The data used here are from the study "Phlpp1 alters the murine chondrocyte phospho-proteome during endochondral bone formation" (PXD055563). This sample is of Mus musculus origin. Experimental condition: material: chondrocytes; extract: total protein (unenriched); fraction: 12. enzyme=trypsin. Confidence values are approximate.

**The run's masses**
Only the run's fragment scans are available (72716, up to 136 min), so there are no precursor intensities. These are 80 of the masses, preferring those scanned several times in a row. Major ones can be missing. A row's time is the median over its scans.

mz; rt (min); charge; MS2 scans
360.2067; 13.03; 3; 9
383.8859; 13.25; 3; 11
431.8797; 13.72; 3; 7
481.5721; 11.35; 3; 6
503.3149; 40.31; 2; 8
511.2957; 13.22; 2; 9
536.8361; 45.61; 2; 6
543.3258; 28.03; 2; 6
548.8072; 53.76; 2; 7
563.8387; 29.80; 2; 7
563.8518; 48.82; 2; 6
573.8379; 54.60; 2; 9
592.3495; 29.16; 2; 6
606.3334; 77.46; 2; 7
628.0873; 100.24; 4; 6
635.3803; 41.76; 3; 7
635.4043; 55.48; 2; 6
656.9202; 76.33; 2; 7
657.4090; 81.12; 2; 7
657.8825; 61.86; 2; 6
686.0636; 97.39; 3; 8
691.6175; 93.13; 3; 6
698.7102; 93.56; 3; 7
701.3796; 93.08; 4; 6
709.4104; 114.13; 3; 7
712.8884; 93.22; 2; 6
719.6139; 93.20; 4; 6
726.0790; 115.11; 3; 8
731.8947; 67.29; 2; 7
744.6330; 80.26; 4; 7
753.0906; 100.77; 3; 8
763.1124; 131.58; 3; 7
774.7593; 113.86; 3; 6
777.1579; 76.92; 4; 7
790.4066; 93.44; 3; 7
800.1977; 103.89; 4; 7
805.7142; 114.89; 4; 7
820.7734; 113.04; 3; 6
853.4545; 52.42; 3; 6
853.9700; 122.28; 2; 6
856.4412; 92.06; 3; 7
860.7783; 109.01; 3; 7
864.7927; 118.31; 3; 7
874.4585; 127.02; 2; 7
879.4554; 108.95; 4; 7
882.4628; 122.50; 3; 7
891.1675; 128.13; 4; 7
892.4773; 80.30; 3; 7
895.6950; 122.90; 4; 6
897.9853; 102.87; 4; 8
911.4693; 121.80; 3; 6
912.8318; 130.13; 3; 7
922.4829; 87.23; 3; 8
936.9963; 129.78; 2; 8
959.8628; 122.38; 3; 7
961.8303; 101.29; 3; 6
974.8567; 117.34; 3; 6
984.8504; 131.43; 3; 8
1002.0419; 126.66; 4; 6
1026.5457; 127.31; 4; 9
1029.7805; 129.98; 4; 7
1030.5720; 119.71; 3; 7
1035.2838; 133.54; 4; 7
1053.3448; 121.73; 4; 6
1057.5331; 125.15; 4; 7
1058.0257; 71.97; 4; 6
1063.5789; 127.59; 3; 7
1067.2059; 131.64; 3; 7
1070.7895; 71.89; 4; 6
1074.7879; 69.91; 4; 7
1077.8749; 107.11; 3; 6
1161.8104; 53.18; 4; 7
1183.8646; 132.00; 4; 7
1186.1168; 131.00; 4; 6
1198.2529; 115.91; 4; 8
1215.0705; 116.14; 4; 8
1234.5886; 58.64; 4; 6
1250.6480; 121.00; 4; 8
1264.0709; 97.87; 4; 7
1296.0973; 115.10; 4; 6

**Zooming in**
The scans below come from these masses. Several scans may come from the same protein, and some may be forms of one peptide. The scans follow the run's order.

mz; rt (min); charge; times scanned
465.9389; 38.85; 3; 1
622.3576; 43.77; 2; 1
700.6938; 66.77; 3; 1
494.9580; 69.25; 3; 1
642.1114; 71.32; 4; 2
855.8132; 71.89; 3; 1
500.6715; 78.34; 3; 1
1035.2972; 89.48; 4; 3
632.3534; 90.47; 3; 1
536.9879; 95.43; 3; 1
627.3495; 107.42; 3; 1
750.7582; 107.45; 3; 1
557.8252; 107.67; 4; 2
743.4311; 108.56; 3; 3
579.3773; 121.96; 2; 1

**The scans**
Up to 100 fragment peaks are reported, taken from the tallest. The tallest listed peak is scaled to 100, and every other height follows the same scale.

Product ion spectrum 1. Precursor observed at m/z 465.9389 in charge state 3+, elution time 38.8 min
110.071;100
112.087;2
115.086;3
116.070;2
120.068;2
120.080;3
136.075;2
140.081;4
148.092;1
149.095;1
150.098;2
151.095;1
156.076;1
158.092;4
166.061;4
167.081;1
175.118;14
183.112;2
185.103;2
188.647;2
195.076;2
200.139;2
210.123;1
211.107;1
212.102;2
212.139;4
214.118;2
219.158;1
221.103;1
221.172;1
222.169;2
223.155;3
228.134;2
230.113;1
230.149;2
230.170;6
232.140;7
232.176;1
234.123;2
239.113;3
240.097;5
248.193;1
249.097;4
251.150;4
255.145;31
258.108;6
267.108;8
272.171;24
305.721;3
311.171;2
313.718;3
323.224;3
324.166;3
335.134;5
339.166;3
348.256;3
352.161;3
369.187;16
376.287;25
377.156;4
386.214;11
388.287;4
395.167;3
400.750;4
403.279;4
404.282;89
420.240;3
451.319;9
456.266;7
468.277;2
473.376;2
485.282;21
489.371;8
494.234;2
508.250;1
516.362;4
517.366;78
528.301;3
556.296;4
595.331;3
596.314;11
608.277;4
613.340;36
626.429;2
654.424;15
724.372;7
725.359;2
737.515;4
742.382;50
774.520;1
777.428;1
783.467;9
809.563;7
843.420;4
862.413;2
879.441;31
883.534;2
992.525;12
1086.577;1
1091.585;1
Assignments: immonium H (110.071), immonium R-NH3 (112.087), y1-NH3 (158.092), y1 (175.118), internal QV-CO (200.139), internal NP (212.102), internal VN (214.118), internal IH-CO (223.155), internal QV (228.134), internal EQ-CO (230.113), internal HE-CO (239.113), internal EQ-H2O (240.097), internal HE-H2O (249.097), internal IH (251.150), y2-NH3 (255.145), internal EQ (258.108), internal HE (267.108), y2 (272.171), internal VNP (311.171), y3-NH3 (369.187), a1 (376.287), internal HEQ-H2O (377.156), y3 (386.214), internal HEQ (395.167), b1 (404.282), b5 2+ (456.266), y4 (485.282), a2 (489.371), internal HEQV (494.234), internal IHEQ (508.250), b2 (517.366), y5-NH3 (596.314), y5 (613.340), a3 (626.429), b3 (654.424), y6-H2O (724.372), y6-NH3 (725.359), y6 (742.382), b4 (783.467), y7-NH3 (862.413), y7 (879.441), y8 (992.525)
Top hit: (+304.21)-VIHEQVNPR
Confidence: 99%

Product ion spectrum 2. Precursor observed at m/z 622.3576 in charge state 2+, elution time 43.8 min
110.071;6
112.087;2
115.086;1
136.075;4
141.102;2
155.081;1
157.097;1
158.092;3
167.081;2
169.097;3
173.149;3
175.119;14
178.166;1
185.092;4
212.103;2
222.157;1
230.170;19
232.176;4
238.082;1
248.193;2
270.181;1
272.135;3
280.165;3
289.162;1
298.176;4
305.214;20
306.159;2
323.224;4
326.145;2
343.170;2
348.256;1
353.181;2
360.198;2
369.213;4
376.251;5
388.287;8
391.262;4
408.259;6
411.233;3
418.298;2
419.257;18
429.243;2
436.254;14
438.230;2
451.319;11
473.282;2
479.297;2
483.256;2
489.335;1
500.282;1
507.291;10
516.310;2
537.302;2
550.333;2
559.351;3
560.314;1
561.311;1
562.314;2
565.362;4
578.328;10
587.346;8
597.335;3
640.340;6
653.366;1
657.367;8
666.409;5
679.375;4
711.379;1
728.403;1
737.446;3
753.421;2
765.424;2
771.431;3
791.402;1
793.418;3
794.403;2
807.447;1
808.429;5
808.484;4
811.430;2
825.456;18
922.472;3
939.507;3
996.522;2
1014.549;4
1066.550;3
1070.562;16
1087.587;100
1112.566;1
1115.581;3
Assignments: immonium R-NH3 (112.087), y1-NH3 (158.092), y1 (175.119), y2-NH3 (272.135), internal PSL-H2O (280.165), y2 (289.162), internal PSL (298.176), intact tag (305.214), y3-NH3 (343.170), internal PAPS (353.181), y3 (360.198), internal APSL (369.213), a1 (391.262), b1 (419.257), y4 (473.282), internal PSLAN (483.256), b2 (516.310), internal PAPSLA (537.302), a3 (559.351), y5 (560.314), b3 (587.346), y6-NH3 (640.340), y6 (657.367), y7-NH3 (711.379), y7 (728.403), b5-H2O (753.421), b5 (771.431), y8-H2O (807.447), y8-NH3 (808.429), y8 (825.456)
Top hit: (+304.21)-NPAPSLANR
Confidence: 99%

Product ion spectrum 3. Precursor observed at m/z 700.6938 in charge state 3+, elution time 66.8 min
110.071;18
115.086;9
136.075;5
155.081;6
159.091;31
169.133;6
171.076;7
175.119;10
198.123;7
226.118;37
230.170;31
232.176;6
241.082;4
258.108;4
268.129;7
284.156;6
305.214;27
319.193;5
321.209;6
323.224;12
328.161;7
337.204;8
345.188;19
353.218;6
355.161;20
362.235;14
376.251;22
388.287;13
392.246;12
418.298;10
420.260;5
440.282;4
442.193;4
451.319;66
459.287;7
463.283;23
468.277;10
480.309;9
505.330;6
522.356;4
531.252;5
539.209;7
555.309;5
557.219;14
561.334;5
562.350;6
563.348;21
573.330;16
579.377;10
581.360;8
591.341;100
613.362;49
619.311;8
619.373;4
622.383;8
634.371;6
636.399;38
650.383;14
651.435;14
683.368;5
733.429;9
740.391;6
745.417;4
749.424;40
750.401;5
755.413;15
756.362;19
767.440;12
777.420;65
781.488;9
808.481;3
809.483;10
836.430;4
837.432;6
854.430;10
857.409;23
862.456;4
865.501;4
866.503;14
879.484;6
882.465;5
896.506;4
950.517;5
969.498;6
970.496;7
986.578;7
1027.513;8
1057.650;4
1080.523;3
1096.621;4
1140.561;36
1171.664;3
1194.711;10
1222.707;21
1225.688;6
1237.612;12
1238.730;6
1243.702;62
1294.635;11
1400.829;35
Assignments: immonium W (159.091), intact tag (305.214), internal PQE (355.161), b1 (376.251), internal PQES (442.193), y1 (451.319), b2 (463.283), internal PQESD (557.219), y2-NH3 (562.350), a3 (563.348), b3-H2O (573.330), y2 (579.377), b3 (591.341), y3-NH3 (619.373), y3 (636.399), y4-H2O (749.424), y4 (767.440), b4 (777.420), y5 (882.465), y6 (969.498), y6 M+1 (970.496), y7-H2O (1080.523)
Top hit: (+304.21)-ASQWPQESDMGQK(+304.21)
Confidence: 99%

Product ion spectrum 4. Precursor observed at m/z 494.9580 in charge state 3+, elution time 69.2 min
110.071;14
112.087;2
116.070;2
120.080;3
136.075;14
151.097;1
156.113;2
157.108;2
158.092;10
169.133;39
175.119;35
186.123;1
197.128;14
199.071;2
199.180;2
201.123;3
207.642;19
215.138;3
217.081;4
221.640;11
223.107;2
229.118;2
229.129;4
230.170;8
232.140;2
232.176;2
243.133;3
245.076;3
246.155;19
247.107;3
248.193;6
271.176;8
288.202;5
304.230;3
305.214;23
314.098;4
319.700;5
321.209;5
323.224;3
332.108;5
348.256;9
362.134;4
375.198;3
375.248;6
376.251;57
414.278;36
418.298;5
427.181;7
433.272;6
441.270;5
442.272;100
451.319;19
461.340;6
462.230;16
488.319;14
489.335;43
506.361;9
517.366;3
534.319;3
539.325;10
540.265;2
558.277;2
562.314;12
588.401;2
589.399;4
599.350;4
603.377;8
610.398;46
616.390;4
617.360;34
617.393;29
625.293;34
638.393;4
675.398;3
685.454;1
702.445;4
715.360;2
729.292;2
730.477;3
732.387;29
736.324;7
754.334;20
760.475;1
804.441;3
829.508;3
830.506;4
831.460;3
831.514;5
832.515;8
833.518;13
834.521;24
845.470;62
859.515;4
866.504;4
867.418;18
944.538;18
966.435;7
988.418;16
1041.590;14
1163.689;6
Assignments: immonium H (110.071), immonium R-NH3 (112.087), y1-H2O (157.108), y1-NH3 (158.092), internal PV-CO (169.133), y1 (175.119), internal PV (197.128), internal ES-H2O (199.071), internal SL (201.123), internal ES (217.081), b1 2+ (221.640), internal LD (229.118), internal DE (245.076), y2-NH3 (271.176), y2 (288.202), intact tag (305.214), internal DES-H2O (314.098), b3 2+ (319.700), internal DES (332.108), a1 (414.278), b1 (442.272), y4 (488.319), b2 (539.325), y5-H2O (599.350), a3 (610.398), y5 (617.360), b3 (638.393), y6-NH3 (715.360), y6 (732.387), y7 (845.470), b5 (866.504), y8 (944.538), y9 (1041.590)
Top hit: (+304.21)-HPVLDESLIR
Confidence: 99%

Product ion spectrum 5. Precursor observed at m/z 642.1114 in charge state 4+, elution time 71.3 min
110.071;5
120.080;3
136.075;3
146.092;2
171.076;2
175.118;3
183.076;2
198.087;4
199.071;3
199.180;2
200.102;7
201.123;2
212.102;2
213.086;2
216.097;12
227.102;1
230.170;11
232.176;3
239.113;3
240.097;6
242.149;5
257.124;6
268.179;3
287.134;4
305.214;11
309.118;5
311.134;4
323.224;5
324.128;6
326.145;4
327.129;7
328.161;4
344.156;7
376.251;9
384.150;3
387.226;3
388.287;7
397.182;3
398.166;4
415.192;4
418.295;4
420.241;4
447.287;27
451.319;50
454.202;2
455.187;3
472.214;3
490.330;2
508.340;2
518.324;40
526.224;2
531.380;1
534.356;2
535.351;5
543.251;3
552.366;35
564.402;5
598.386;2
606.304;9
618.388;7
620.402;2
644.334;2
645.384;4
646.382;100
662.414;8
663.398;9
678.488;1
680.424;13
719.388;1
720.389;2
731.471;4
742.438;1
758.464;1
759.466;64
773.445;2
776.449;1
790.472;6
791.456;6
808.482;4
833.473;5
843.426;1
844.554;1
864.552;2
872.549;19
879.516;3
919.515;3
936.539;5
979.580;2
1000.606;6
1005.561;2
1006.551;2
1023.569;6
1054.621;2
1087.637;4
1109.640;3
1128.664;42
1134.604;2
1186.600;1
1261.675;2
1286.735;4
Assignments: internal QS-H2O (198.087), internal AQ (200.102), internal QS (216.097), internal QL (242.149), internal QQ (257.124), internal SQA (287.134), intact tag (305.214), internal QSQ-H2O (326.145), internal QAQ (328.161), internal QSQ (344.156), b1 (376.251), internal QSQA (415.192), b2 (447.287), y1 (451.319), a3 (490.330), b3 (518.324), y2-H2O (534.356), y2 (552.366), a4 (618.388), b4 (646.382), y3-H2O (662.414), y3-NH3 (663.398), y3 (680.424), a5 (731.471), b5-NH3 (742.438), b5 (759.466), y4-H2O (790.472), y4-NH3 (791.456), y4 (808.482), a6 (844.554), b6 (872.549), y5 (879.516), y6-NH3 (919.515), y6 (936.539), b7 (1000.606), y7-H2O (1005.561), y7-NH3 (1006.551), y7 (1023.569), b8 (1087.637), y8-NH3 (1134.604), y9-H2O (1261.675), b10 (1286.735)
Top hit: (+304.21)-AAAQLLQSQAQQSGAQQTK(+304.21)
Confidence: 99%

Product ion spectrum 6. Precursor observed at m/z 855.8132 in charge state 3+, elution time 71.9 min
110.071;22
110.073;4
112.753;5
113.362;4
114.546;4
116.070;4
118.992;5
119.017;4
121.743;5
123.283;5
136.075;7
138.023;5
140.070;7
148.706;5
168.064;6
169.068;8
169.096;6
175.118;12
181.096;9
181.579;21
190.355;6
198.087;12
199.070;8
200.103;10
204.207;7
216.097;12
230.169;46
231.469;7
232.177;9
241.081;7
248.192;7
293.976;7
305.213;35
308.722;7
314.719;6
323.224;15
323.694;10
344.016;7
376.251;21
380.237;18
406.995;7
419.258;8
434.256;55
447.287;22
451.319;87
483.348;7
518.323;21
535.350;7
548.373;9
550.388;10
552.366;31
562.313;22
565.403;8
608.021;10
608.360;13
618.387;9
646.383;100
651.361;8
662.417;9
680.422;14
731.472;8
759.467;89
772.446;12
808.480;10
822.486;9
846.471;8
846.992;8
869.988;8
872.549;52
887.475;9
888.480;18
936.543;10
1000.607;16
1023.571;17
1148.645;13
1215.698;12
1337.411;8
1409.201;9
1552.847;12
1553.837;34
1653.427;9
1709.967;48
The same neutral mass as scan 5, in a different charge state. The peaks in common include that scan's b6, b7, y1, y2, y3, y4, y6 and y7.
Assignments: internal QS-H2O (198.087), internal AQ (200.103), internal QS (216.097), intact tag (305.213), b1 (376.251), b2 (447.287), y1 (451.319), b3 (518.323), y2 (552.366), a4 (618.387), b4 (646.383), y3-H2O (662.417), y3 (680.422), a5 (731.472), b5 (759.467), y4 (808.480), b6 (872.549), y6 (936.543), b7 (1000.607), y7 (1023.571), b9 (1215.698)
Top hit: (+304.21)-AAAQLLQSQAQQSGAQQTK(+304.21)
Confidence: 99%

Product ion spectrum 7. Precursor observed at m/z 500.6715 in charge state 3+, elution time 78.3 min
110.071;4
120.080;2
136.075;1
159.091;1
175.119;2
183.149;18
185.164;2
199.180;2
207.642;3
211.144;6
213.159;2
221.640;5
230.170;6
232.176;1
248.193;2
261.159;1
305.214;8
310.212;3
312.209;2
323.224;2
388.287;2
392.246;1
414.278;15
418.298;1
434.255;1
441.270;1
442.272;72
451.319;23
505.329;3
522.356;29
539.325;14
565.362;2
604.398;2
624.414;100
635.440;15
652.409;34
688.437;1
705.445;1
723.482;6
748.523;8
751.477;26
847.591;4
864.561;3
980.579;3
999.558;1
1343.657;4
Assignments: immonium H (110.071), internal PI-CO (183.149), internal IV-CO (185.164), internal PI (211.144), internal IV (213.159), b1 2+ (221.640), b2-H2O 2+ (261.159), intact tag (305.214), internal PIV (310.212), a1 (414.278), b1 (442.272), y1 (451.319), y2-NH3 (505.329), y2 (522.356), b2 (539.325), a3 (624.414), y3 (635.440), b3 (652.409), a4 (723.482), y4 (748.523), b4 (751.477), y5 (847.591), b5 (864.561)
Top hit: (+304.21)-HPIVLLAK(+304.21) at M+1
Confidence: 99%

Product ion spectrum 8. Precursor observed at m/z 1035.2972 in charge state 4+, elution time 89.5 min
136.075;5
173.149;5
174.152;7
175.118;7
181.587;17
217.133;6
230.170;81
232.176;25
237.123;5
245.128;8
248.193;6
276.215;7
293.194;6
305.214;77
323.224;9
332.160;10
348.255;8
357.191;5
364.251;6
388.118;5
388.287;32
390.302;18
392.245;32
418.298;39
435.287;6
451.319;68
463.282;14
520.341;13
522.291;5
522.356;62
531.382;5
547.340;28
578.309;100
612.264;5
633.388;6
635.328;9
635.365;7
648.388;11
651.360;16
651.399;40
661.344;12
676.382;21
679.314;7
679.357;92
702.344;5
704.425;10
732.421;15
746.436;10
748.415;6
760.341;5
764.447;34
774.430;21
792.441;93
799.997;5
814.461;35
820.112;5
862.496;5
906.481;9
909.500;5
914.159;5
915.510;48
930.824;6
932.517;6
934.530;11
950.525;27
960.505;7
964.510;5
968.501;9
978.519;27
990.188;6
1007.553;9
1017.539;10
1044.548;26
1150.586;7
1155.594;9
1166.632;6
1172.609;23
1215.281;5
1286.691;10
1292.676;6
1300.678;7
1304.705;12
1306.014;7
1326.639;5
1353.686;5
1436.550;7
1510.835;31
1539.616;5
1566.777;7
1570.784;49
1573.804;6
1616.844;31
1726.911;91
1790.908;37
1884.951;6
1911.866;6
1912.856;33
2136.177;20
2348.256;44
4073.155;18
Assignments: immonium Y (136.075), intact tag (305.214), internal PFS (332.160), a1 (390.302), b1 (418.298), y1 (451.319), y2 (522.356), b2 (547.340), y3-H2O (633.388), internal DSK(+304.21) (635.365), a3 (648.388), y3 (651.399), b3 (676.382), internal PFSLQE (702.344), internal PDSK(+304.21) (732.421), y4 (814.461), y5 (915.510), y6 (1044.548), y7 (1172.609), b8-CH4SO (1510.835), y11 (1616.844), b10-CH4SO (1726.911), b10 (1790.908), y13 (2136.177), y15 (2348.256)
Top hit: (+304.21)-LEEM(+15.99)GFK(+304.21)DTDPDSK(+304.21)PFSLQETYEAK(+304.21)
Confidence: 99%

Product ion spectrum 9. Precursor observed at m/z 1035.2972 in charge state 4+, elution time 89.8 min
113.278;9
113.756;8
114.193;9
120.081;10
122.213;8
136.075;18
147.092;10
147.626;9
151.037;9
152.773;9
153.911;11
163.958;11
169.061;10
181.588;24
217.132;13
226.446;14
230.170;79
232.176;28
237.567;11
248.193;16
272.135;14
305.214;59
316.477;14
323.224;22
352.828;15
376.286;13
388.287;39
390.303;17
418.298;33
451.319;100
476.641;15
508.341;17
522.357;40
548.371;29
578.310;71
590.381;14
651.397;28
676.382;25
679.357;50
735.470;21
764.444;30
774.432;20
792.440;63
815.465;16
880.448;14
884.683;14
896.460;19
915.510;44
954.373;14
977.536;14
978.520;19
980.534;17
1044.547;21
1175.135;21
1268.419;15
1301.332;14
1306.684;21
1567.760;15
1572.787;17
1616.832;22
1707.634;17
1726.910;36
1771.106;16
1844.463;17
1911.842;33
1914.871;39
Same precursor as scan 8 and at about the same time. The peaks in common include scan 8's b1, b3, y1, y2, y3, y5, y6 and y11.
Assignments: immonium F (120.081), immonium Y (136.075), intact tag (305.214), a1 (390.303), b1 (418.298), y1 (451.319), y2 (522.357), y3 (651.397), b3 (676.382), y5 (915.510), y6 (1044.547), y11 (1616.832), b10-CH4SO (1726.910)
Top hit: (+304.21)-LEEM(+15.99)GFK(+304.21)DTDPDSK(+304.21)PFSLQETYEAK(+304.21)
Confidence: 90%

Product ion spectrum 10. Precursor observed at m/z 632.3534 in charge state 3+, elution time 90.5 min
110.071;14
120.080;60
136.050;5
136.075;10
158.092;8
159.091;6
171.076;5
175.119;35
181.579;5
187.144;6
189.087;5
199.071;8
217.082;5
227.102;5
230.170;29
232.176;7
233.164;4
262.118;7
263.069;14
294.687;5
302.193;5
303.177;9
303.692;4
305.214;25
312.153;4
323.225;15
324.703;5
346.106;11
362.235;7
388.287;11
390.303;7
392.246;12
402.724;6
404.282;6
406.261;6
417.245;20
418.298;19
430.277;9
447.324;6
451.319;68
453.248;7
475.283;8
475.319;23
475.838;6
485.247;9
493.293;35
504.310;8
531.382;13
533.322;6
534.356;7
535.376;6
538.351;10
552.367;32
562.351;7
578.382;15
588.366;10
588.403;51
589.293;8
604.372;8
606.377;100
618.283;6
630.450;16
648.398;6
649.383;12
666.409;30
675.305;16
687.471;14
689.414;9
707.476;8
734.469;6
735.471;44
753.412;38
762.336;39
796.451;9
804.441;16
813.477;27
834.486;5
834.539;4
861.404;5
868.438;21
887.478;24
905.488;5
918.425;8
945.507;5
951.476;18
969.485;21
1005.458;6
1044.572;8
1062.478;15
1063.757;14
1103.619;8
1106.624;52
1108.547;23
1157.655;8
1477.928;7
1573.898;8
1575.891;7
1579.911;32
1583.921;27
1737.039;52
Assignments: immonium F (120.080), intact tag (305.214), y3-H2O 2+ (324.703), b1 (392.246), y1 (451.319), b2-H2O (475.283), b2 (493.293), y2-H2O (534.356), y2 (552.367), a3 (578.382), b3-H2O (588.366), b3 (606.377), y3-H2O (648.398), y3-NH3 (649.383), y3 (666.409), b4-CH4SO (689.414), b4 (753.412), y4-NH3 (796.451), b5-CH4SO (804.441), y4 (813.477), b5 (868.438), b6-CH4SO (905.488), b6-H2O (951.476), b6 (969.485)
Top hit: (+304.21)-STLM(+15.99)DTLFNTK(+304.21)
Confidence: 99%

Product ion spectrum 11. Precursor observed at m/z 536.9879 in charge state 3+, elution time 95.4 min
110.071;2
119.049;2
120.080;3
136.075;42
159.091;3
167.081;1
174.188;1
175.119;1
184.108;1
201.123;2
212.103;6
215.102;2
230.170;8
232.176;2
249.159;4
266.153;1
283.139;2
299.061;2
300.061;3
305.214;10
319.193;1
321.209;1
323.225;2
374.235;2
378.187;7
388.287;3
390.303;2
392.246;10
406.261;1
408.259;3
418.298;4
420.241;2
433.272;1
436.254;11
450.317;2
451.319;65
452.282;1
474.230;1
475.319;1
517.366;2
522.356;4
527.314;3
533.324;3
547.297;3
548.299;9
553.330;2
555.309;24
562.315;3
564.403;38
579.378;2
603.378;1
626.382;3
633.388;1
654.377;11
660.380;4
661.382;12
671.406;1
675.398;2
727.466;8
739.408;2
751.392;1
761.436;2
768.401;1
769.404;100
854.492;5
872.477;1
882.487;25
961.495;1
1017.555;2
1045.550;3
Assignments: immonium Y (136.075), internal VD (215.102), intact tag (305.214), b1 (392.246), y1 (451.319), a2 (527.314), b2 (555.309), y2 (564.403), a3 (626.382), b3 (654.377), y3 (727.466), b4-H2O (751.392), b4 (769.404), a5 (854.492), b5 (882.487), a6 (1017.555), b6 (1045.550)
Top hit: (+304.21)-SYVDLYLK(+304.21)
Confidence: 99%

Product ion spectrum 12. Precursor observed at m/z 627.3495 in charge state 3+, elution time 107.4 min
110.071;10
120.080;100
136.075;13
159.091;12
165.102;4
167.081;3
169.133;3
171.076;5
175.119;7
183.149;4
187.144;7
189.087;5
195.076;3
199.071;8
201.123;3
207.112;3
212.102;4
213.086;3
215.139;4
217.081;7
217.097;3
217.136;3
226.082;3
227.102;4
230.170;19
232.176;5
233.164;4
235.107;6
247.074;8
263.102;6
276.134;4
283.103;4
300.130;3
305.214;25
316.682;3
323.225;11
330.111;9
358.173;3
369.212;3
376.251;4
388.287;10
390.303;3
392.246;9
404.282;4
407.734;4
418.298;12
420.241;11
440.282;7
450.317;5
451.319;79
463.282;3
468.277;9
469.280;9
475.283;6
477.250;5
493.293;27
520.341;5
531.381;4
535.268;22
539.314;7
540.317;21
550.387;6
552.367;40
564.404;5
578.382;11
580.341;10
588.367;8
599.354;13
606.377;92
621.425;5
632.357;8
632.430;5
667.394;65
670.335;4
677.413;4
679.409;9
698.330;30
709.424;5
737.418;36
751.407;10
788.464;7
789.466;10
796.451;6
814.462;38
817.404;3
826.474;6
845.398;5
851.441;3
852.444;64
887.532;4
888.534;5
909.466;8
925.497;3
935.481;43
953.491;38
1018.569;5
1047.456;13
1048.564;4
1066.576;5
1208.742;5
Relative to scan 10, the neutral mass is about 15.01 Da lighter. Shared peaks include scan 10's b1, b2, b3, y1 and y2.
Assignments: immonium F (120.080), internal TL-CO (187.144), internal DT-CO (189.087), internal DT-H2O (199.071), internal TL (215.139), internal DT (217.081), internal FN(+0.98)-CO (235.107), internal MD (247.074), internal FN(+0.98) (263.102), intact tag (305.214), b1 (392.246), y4 2+ (407.734), y1 (451.319), b2-H2O (475.283), b2 (493.293), y2 (552.367), a3 (578.382), b3-H2O (588.367), b3 (606.377), y3 (667.394), a4 (709.424), b4 (737.418), y4-H2O (796.451), y4 (814.462), b5 (852.444), a6 (925.497), b6-H2O (935.481), b6 (953.491), b7-H2O (1048.564), b7 (1066.576)
Top hit: (+304.21)-STLMDTLFN(+0.98)TK(+304.21)
Confidence: 99%

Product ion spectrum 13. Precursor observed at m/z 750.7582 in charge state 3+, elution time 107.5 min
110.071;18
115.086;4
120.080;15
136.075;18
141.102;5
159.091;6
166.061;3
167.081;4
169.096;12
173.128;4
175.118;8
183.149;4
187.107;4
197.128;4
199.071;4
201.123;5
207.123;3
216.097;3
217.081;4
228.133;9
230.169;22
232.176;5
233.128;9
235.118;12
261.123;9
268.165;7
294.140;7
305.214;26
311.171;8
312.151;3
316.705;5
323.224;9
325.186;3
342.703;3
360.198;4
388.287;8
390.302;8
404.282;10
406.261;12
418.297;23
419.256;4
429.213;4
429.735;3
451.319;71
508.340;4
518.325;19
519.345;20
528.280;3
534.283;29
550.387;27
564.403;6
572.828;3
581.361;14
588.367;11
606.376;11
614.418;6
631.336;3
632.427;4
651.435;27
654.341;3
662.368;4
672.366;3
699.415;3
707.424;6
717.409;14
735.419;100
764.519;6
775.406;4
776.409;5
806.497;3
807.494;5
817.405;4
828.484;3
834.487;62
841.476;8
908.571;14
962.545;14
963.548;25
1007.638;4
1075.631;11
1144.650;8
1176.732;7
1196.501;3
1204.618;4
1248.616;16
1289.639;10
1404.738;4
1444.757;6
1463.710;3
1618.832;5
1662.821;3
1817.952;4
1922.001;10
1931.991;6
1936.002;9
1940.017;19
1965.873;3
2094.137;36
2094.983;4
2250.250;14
Assignments: immonium F (120.080), intact tag (305.214), a1 (390.302), b1 (418.297), y1 (451.319), b2 (519.345), b3-H2O (614.418), b3 (632.427), y4 (806.497), y8 (1204.618), y10 (1404.738), b11 (1444.757), y12 (1618.832), p (2250.250)
Top hit: (+304.21)-LTIVDTVGFGDQINK(+304.21) with a sodium ion in place of a proton (+21.982 Da) (unlocalised)
Confidence: 85%

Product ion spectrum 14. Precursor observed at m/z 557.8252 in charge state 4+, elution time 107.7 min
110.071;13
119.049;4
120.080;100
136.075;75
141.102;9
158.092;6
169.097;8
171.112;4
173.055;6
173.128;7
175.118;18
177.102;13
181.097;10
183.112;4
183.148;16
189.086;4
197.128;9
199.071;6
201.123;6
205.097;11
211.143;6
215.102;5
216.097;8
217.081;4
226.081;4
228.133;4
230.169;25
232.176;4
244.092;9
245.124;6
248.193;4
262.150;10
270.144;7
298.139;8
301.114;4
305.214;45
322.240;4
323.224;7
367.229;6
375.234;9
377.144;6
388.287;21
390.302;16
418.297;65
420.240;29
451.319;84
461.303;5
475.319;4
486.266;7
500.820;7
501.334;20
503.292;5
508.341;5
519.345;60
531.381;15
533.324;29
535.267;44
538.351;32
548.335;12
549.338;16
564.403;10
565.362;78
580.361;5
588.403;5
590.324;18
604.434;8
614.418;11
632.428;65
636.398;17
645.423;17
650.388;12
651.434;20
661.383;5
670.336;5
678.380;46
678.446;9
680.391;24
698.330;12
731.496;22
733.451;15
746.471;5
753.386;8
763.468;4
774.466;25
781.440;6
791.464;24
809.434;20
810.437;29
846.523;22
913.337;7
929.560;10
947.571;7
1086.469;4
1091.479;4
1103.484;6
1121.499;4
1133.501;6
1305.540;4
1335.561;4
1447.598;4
Against scan 13, the neutral mass is about 21.98 Da lighter. Shared peaks include that scan's b1, b2, b3 and y1.
Assignments: immonium F (120.080), internal GDQ (301.114), intact tag (305.214), internal GFGD (377.144), a1 (390.302), b1 (418.297), y1 (451.319), b2-H2O (501.334), b2 (519.345), y2-NH3 (548.335), y2 (565.362), a3 (604.434), b3-H2O (614.418), b3 (632.428), y3 (678.446), b4 (731.496), b5 (846.523), b6-H2O (929.560), b6 (947.571)
Top hit: (+304.21)-LTIVDTVGFGDQINK(+304.21)
Confidence: 99%

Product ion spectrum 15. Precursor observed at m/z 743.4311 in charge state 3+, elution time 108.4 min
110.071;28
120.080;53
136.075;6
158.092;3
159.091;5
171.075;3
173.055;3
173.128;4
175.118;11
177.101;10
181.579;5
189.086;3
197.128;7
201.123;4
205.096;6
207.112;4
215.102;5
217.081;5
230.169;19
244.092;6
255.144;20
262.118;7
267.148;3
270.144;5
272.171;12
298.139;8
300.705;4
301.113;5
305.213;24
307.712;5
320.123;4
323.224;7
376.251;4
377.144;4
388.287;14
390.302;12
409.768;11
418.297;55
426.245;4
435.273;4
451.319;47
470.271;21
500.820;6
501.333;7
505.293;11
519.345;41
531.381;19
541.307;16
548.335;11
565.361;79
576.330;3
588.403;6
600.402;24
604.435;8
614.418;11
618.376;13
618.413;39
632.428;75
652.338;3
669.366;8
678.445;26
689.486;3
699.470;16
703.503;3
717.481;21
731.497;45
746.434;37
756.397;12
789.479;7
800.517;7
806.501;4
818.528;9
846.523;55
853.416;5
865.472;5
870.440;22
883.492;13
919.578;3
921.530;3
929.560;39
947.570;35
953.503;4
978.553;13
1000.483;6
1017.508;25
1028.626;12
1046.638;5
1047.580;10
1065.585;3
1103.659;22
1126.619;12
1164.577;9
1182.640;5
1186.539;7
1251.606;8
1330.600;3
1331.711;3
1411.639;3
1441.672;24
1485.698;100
The same neutral mass as scan 14, at another charge. Shared peaks include that scan's b2, b3, b4, b5, b6, y1, y2 and y3.
Assignments: immonium F (120.080), internal GD (173.055), internal TV-CO (173.128), internal GF-CO (177.101), internal DT-CO (189.086), internal TV (201.123), internal GF (205.096), internal VD (215.102), internal DT (217.081), internal DQ (244.092), internal GFG (262.118), internal GDQ (301.113), intact tag (305.213), internal FGD (320.123), internal GFGD (377.144), a1 (390.302), b1 (418.297), y1 (451.319), b2-H2O (501.333), b2 (519.345), y2-NH3 (548.335), y2 (565.361), a3 (604.435), b3-H2O (614.418), b3 (632.428), y3 (678.445), a4 (703.503), b4 (731.497), y4-NH3 (789.479), y4 (806.501), a5 (818.528), b5 (846.523), a6 (919.578), y5 (921.530), b6-H2O (929.560), b6 (947.570), y6 (978.553), b7-H2O (1028.626), b7 (1046.638), b8 (1103.659), y8 (1182.640)
Top hit: (+304.21)-LTIVDTVGFGDQINK(+304.21)
Confidence: 99%

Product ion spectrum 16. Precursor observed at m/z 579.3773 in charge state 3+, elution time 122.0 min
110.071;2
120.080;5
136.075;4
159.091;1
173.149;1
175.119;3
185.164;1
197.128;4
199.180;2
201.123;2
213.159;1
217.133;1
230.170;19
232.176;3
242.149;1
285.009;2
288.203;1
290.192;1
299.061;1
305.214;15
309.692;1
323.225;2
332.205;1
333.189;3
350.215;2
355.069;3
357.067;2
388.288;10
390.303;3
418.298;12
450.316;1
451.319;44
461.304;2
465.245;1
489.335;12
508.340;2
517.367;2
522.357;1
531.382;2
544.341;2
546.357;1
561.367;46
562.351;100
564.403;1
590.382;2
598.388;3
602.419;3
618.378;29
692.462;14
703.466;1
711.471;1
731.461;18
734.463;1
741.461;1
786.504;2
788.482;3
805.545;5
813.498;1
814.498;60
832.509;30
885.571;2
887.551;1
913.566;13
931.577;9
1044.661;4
Assignments: internal VL-CO (185.164), internal TV (201.123), internal VL (213.159), internal LQ (242.149), y2 2+ (290.192), intact tag (305.214), a1 (390.303), b1 (418.298), y1 (451.319), b2 (489.335), y2-H2O (561.367), y2-NH3 (562.351), a3 (590.382), b3 (618.378), y3 (692.462), a4 (703.466), b4 (731.461), y4 (805.545), b5-H2O (814.498), b5 (832.509), b6-H2O (913.566), b6 (931.577), b7 (1044.661)
Top hit: (+304.21)-LAELTVLLQK(+304.21)
Confidence: 99%

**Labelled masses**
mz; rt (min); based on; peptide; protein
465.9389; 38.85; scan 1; (+304.21)-VIHEQVNPR; Top2a
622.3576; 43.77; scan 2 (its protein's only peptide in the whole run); (+304.21)-NPAPSLANR; Cdyl (rests on one peptide)
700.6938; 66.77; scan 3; (+304.21)-ASQWPQESDMGQK(+304.21); Sun1
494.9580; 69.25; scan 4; (+304.21)-HPVLDESLIR; Sun1
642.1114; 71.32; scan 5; (+304.21)-AAAQLLQSQAQQSGAQQTK(+304.21); Septin11
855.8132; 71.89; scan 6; (+304.21)-AAAQLLQSQAQQSGAQQTK(+304.21); Septin11
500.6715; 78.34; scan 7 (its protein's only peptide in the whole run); (+304.21)-HPIVLLAK(+304.21) at M+1; Alg1 (rests on one peptide)
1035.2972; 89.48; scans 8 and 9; (+304.21)-LEEM(+15.99)GFK(+304.21)DTDPDSK(+304.21)PFSLQETYEAK(+304.21); Septin11 (or a close relative)
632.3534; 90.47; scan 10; (+304.21)-STLM(+15.99)DTLFNTK(+304.21); Septin11 (or a close relative)
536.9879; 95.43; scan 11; (+304.21)-SYVDLYLK(+304.21); Top2a
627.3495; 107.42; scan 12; (+304.21)-STLMDTLFN(+0.98)TK(+304.21); Septin11 (or a close relative)
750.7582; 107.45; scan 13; (+304.21)-LTIVDTVGFGDQINK(+304.21) with a sodium ion in place of a proton (+21.982 Da); the site is not settled; Septin11
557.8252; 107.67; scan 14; (+304.21)-LTIVDTVGFGDQINK(+304.21); Septin11
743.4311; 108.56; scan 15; (+304.21)-LTIVDTVGFGDQINK(+304.21); Septin11
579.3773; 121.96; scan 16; (+304.21)-LAELTVLLQK(+304.21); Sun1

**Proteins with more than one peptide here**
- Scans 1 and 11: 2 peptides of DNA topoisomerase 2-alpha (Top2a, Q01320). These scans cover residues 268-275 and 287-295 of its 1528 residues.
- Scans 3, 4 and 16: 3 peptides of SUN domain-containing protein 1 (Sun1, Q9D666). These scans cover residues 133-142, 481-493 and 508-517 of its 913 residues.
- Scans 5, 6, 8, 9, 10, 12, 13, 14 and 15: 4 peptides of Septin-11 (Septin11, Q8C1B7). These scans cover residues 55-65, 96-110, 302-326 and 400-418 of its 431 residues. 2 of the peptides could also come from a close relative.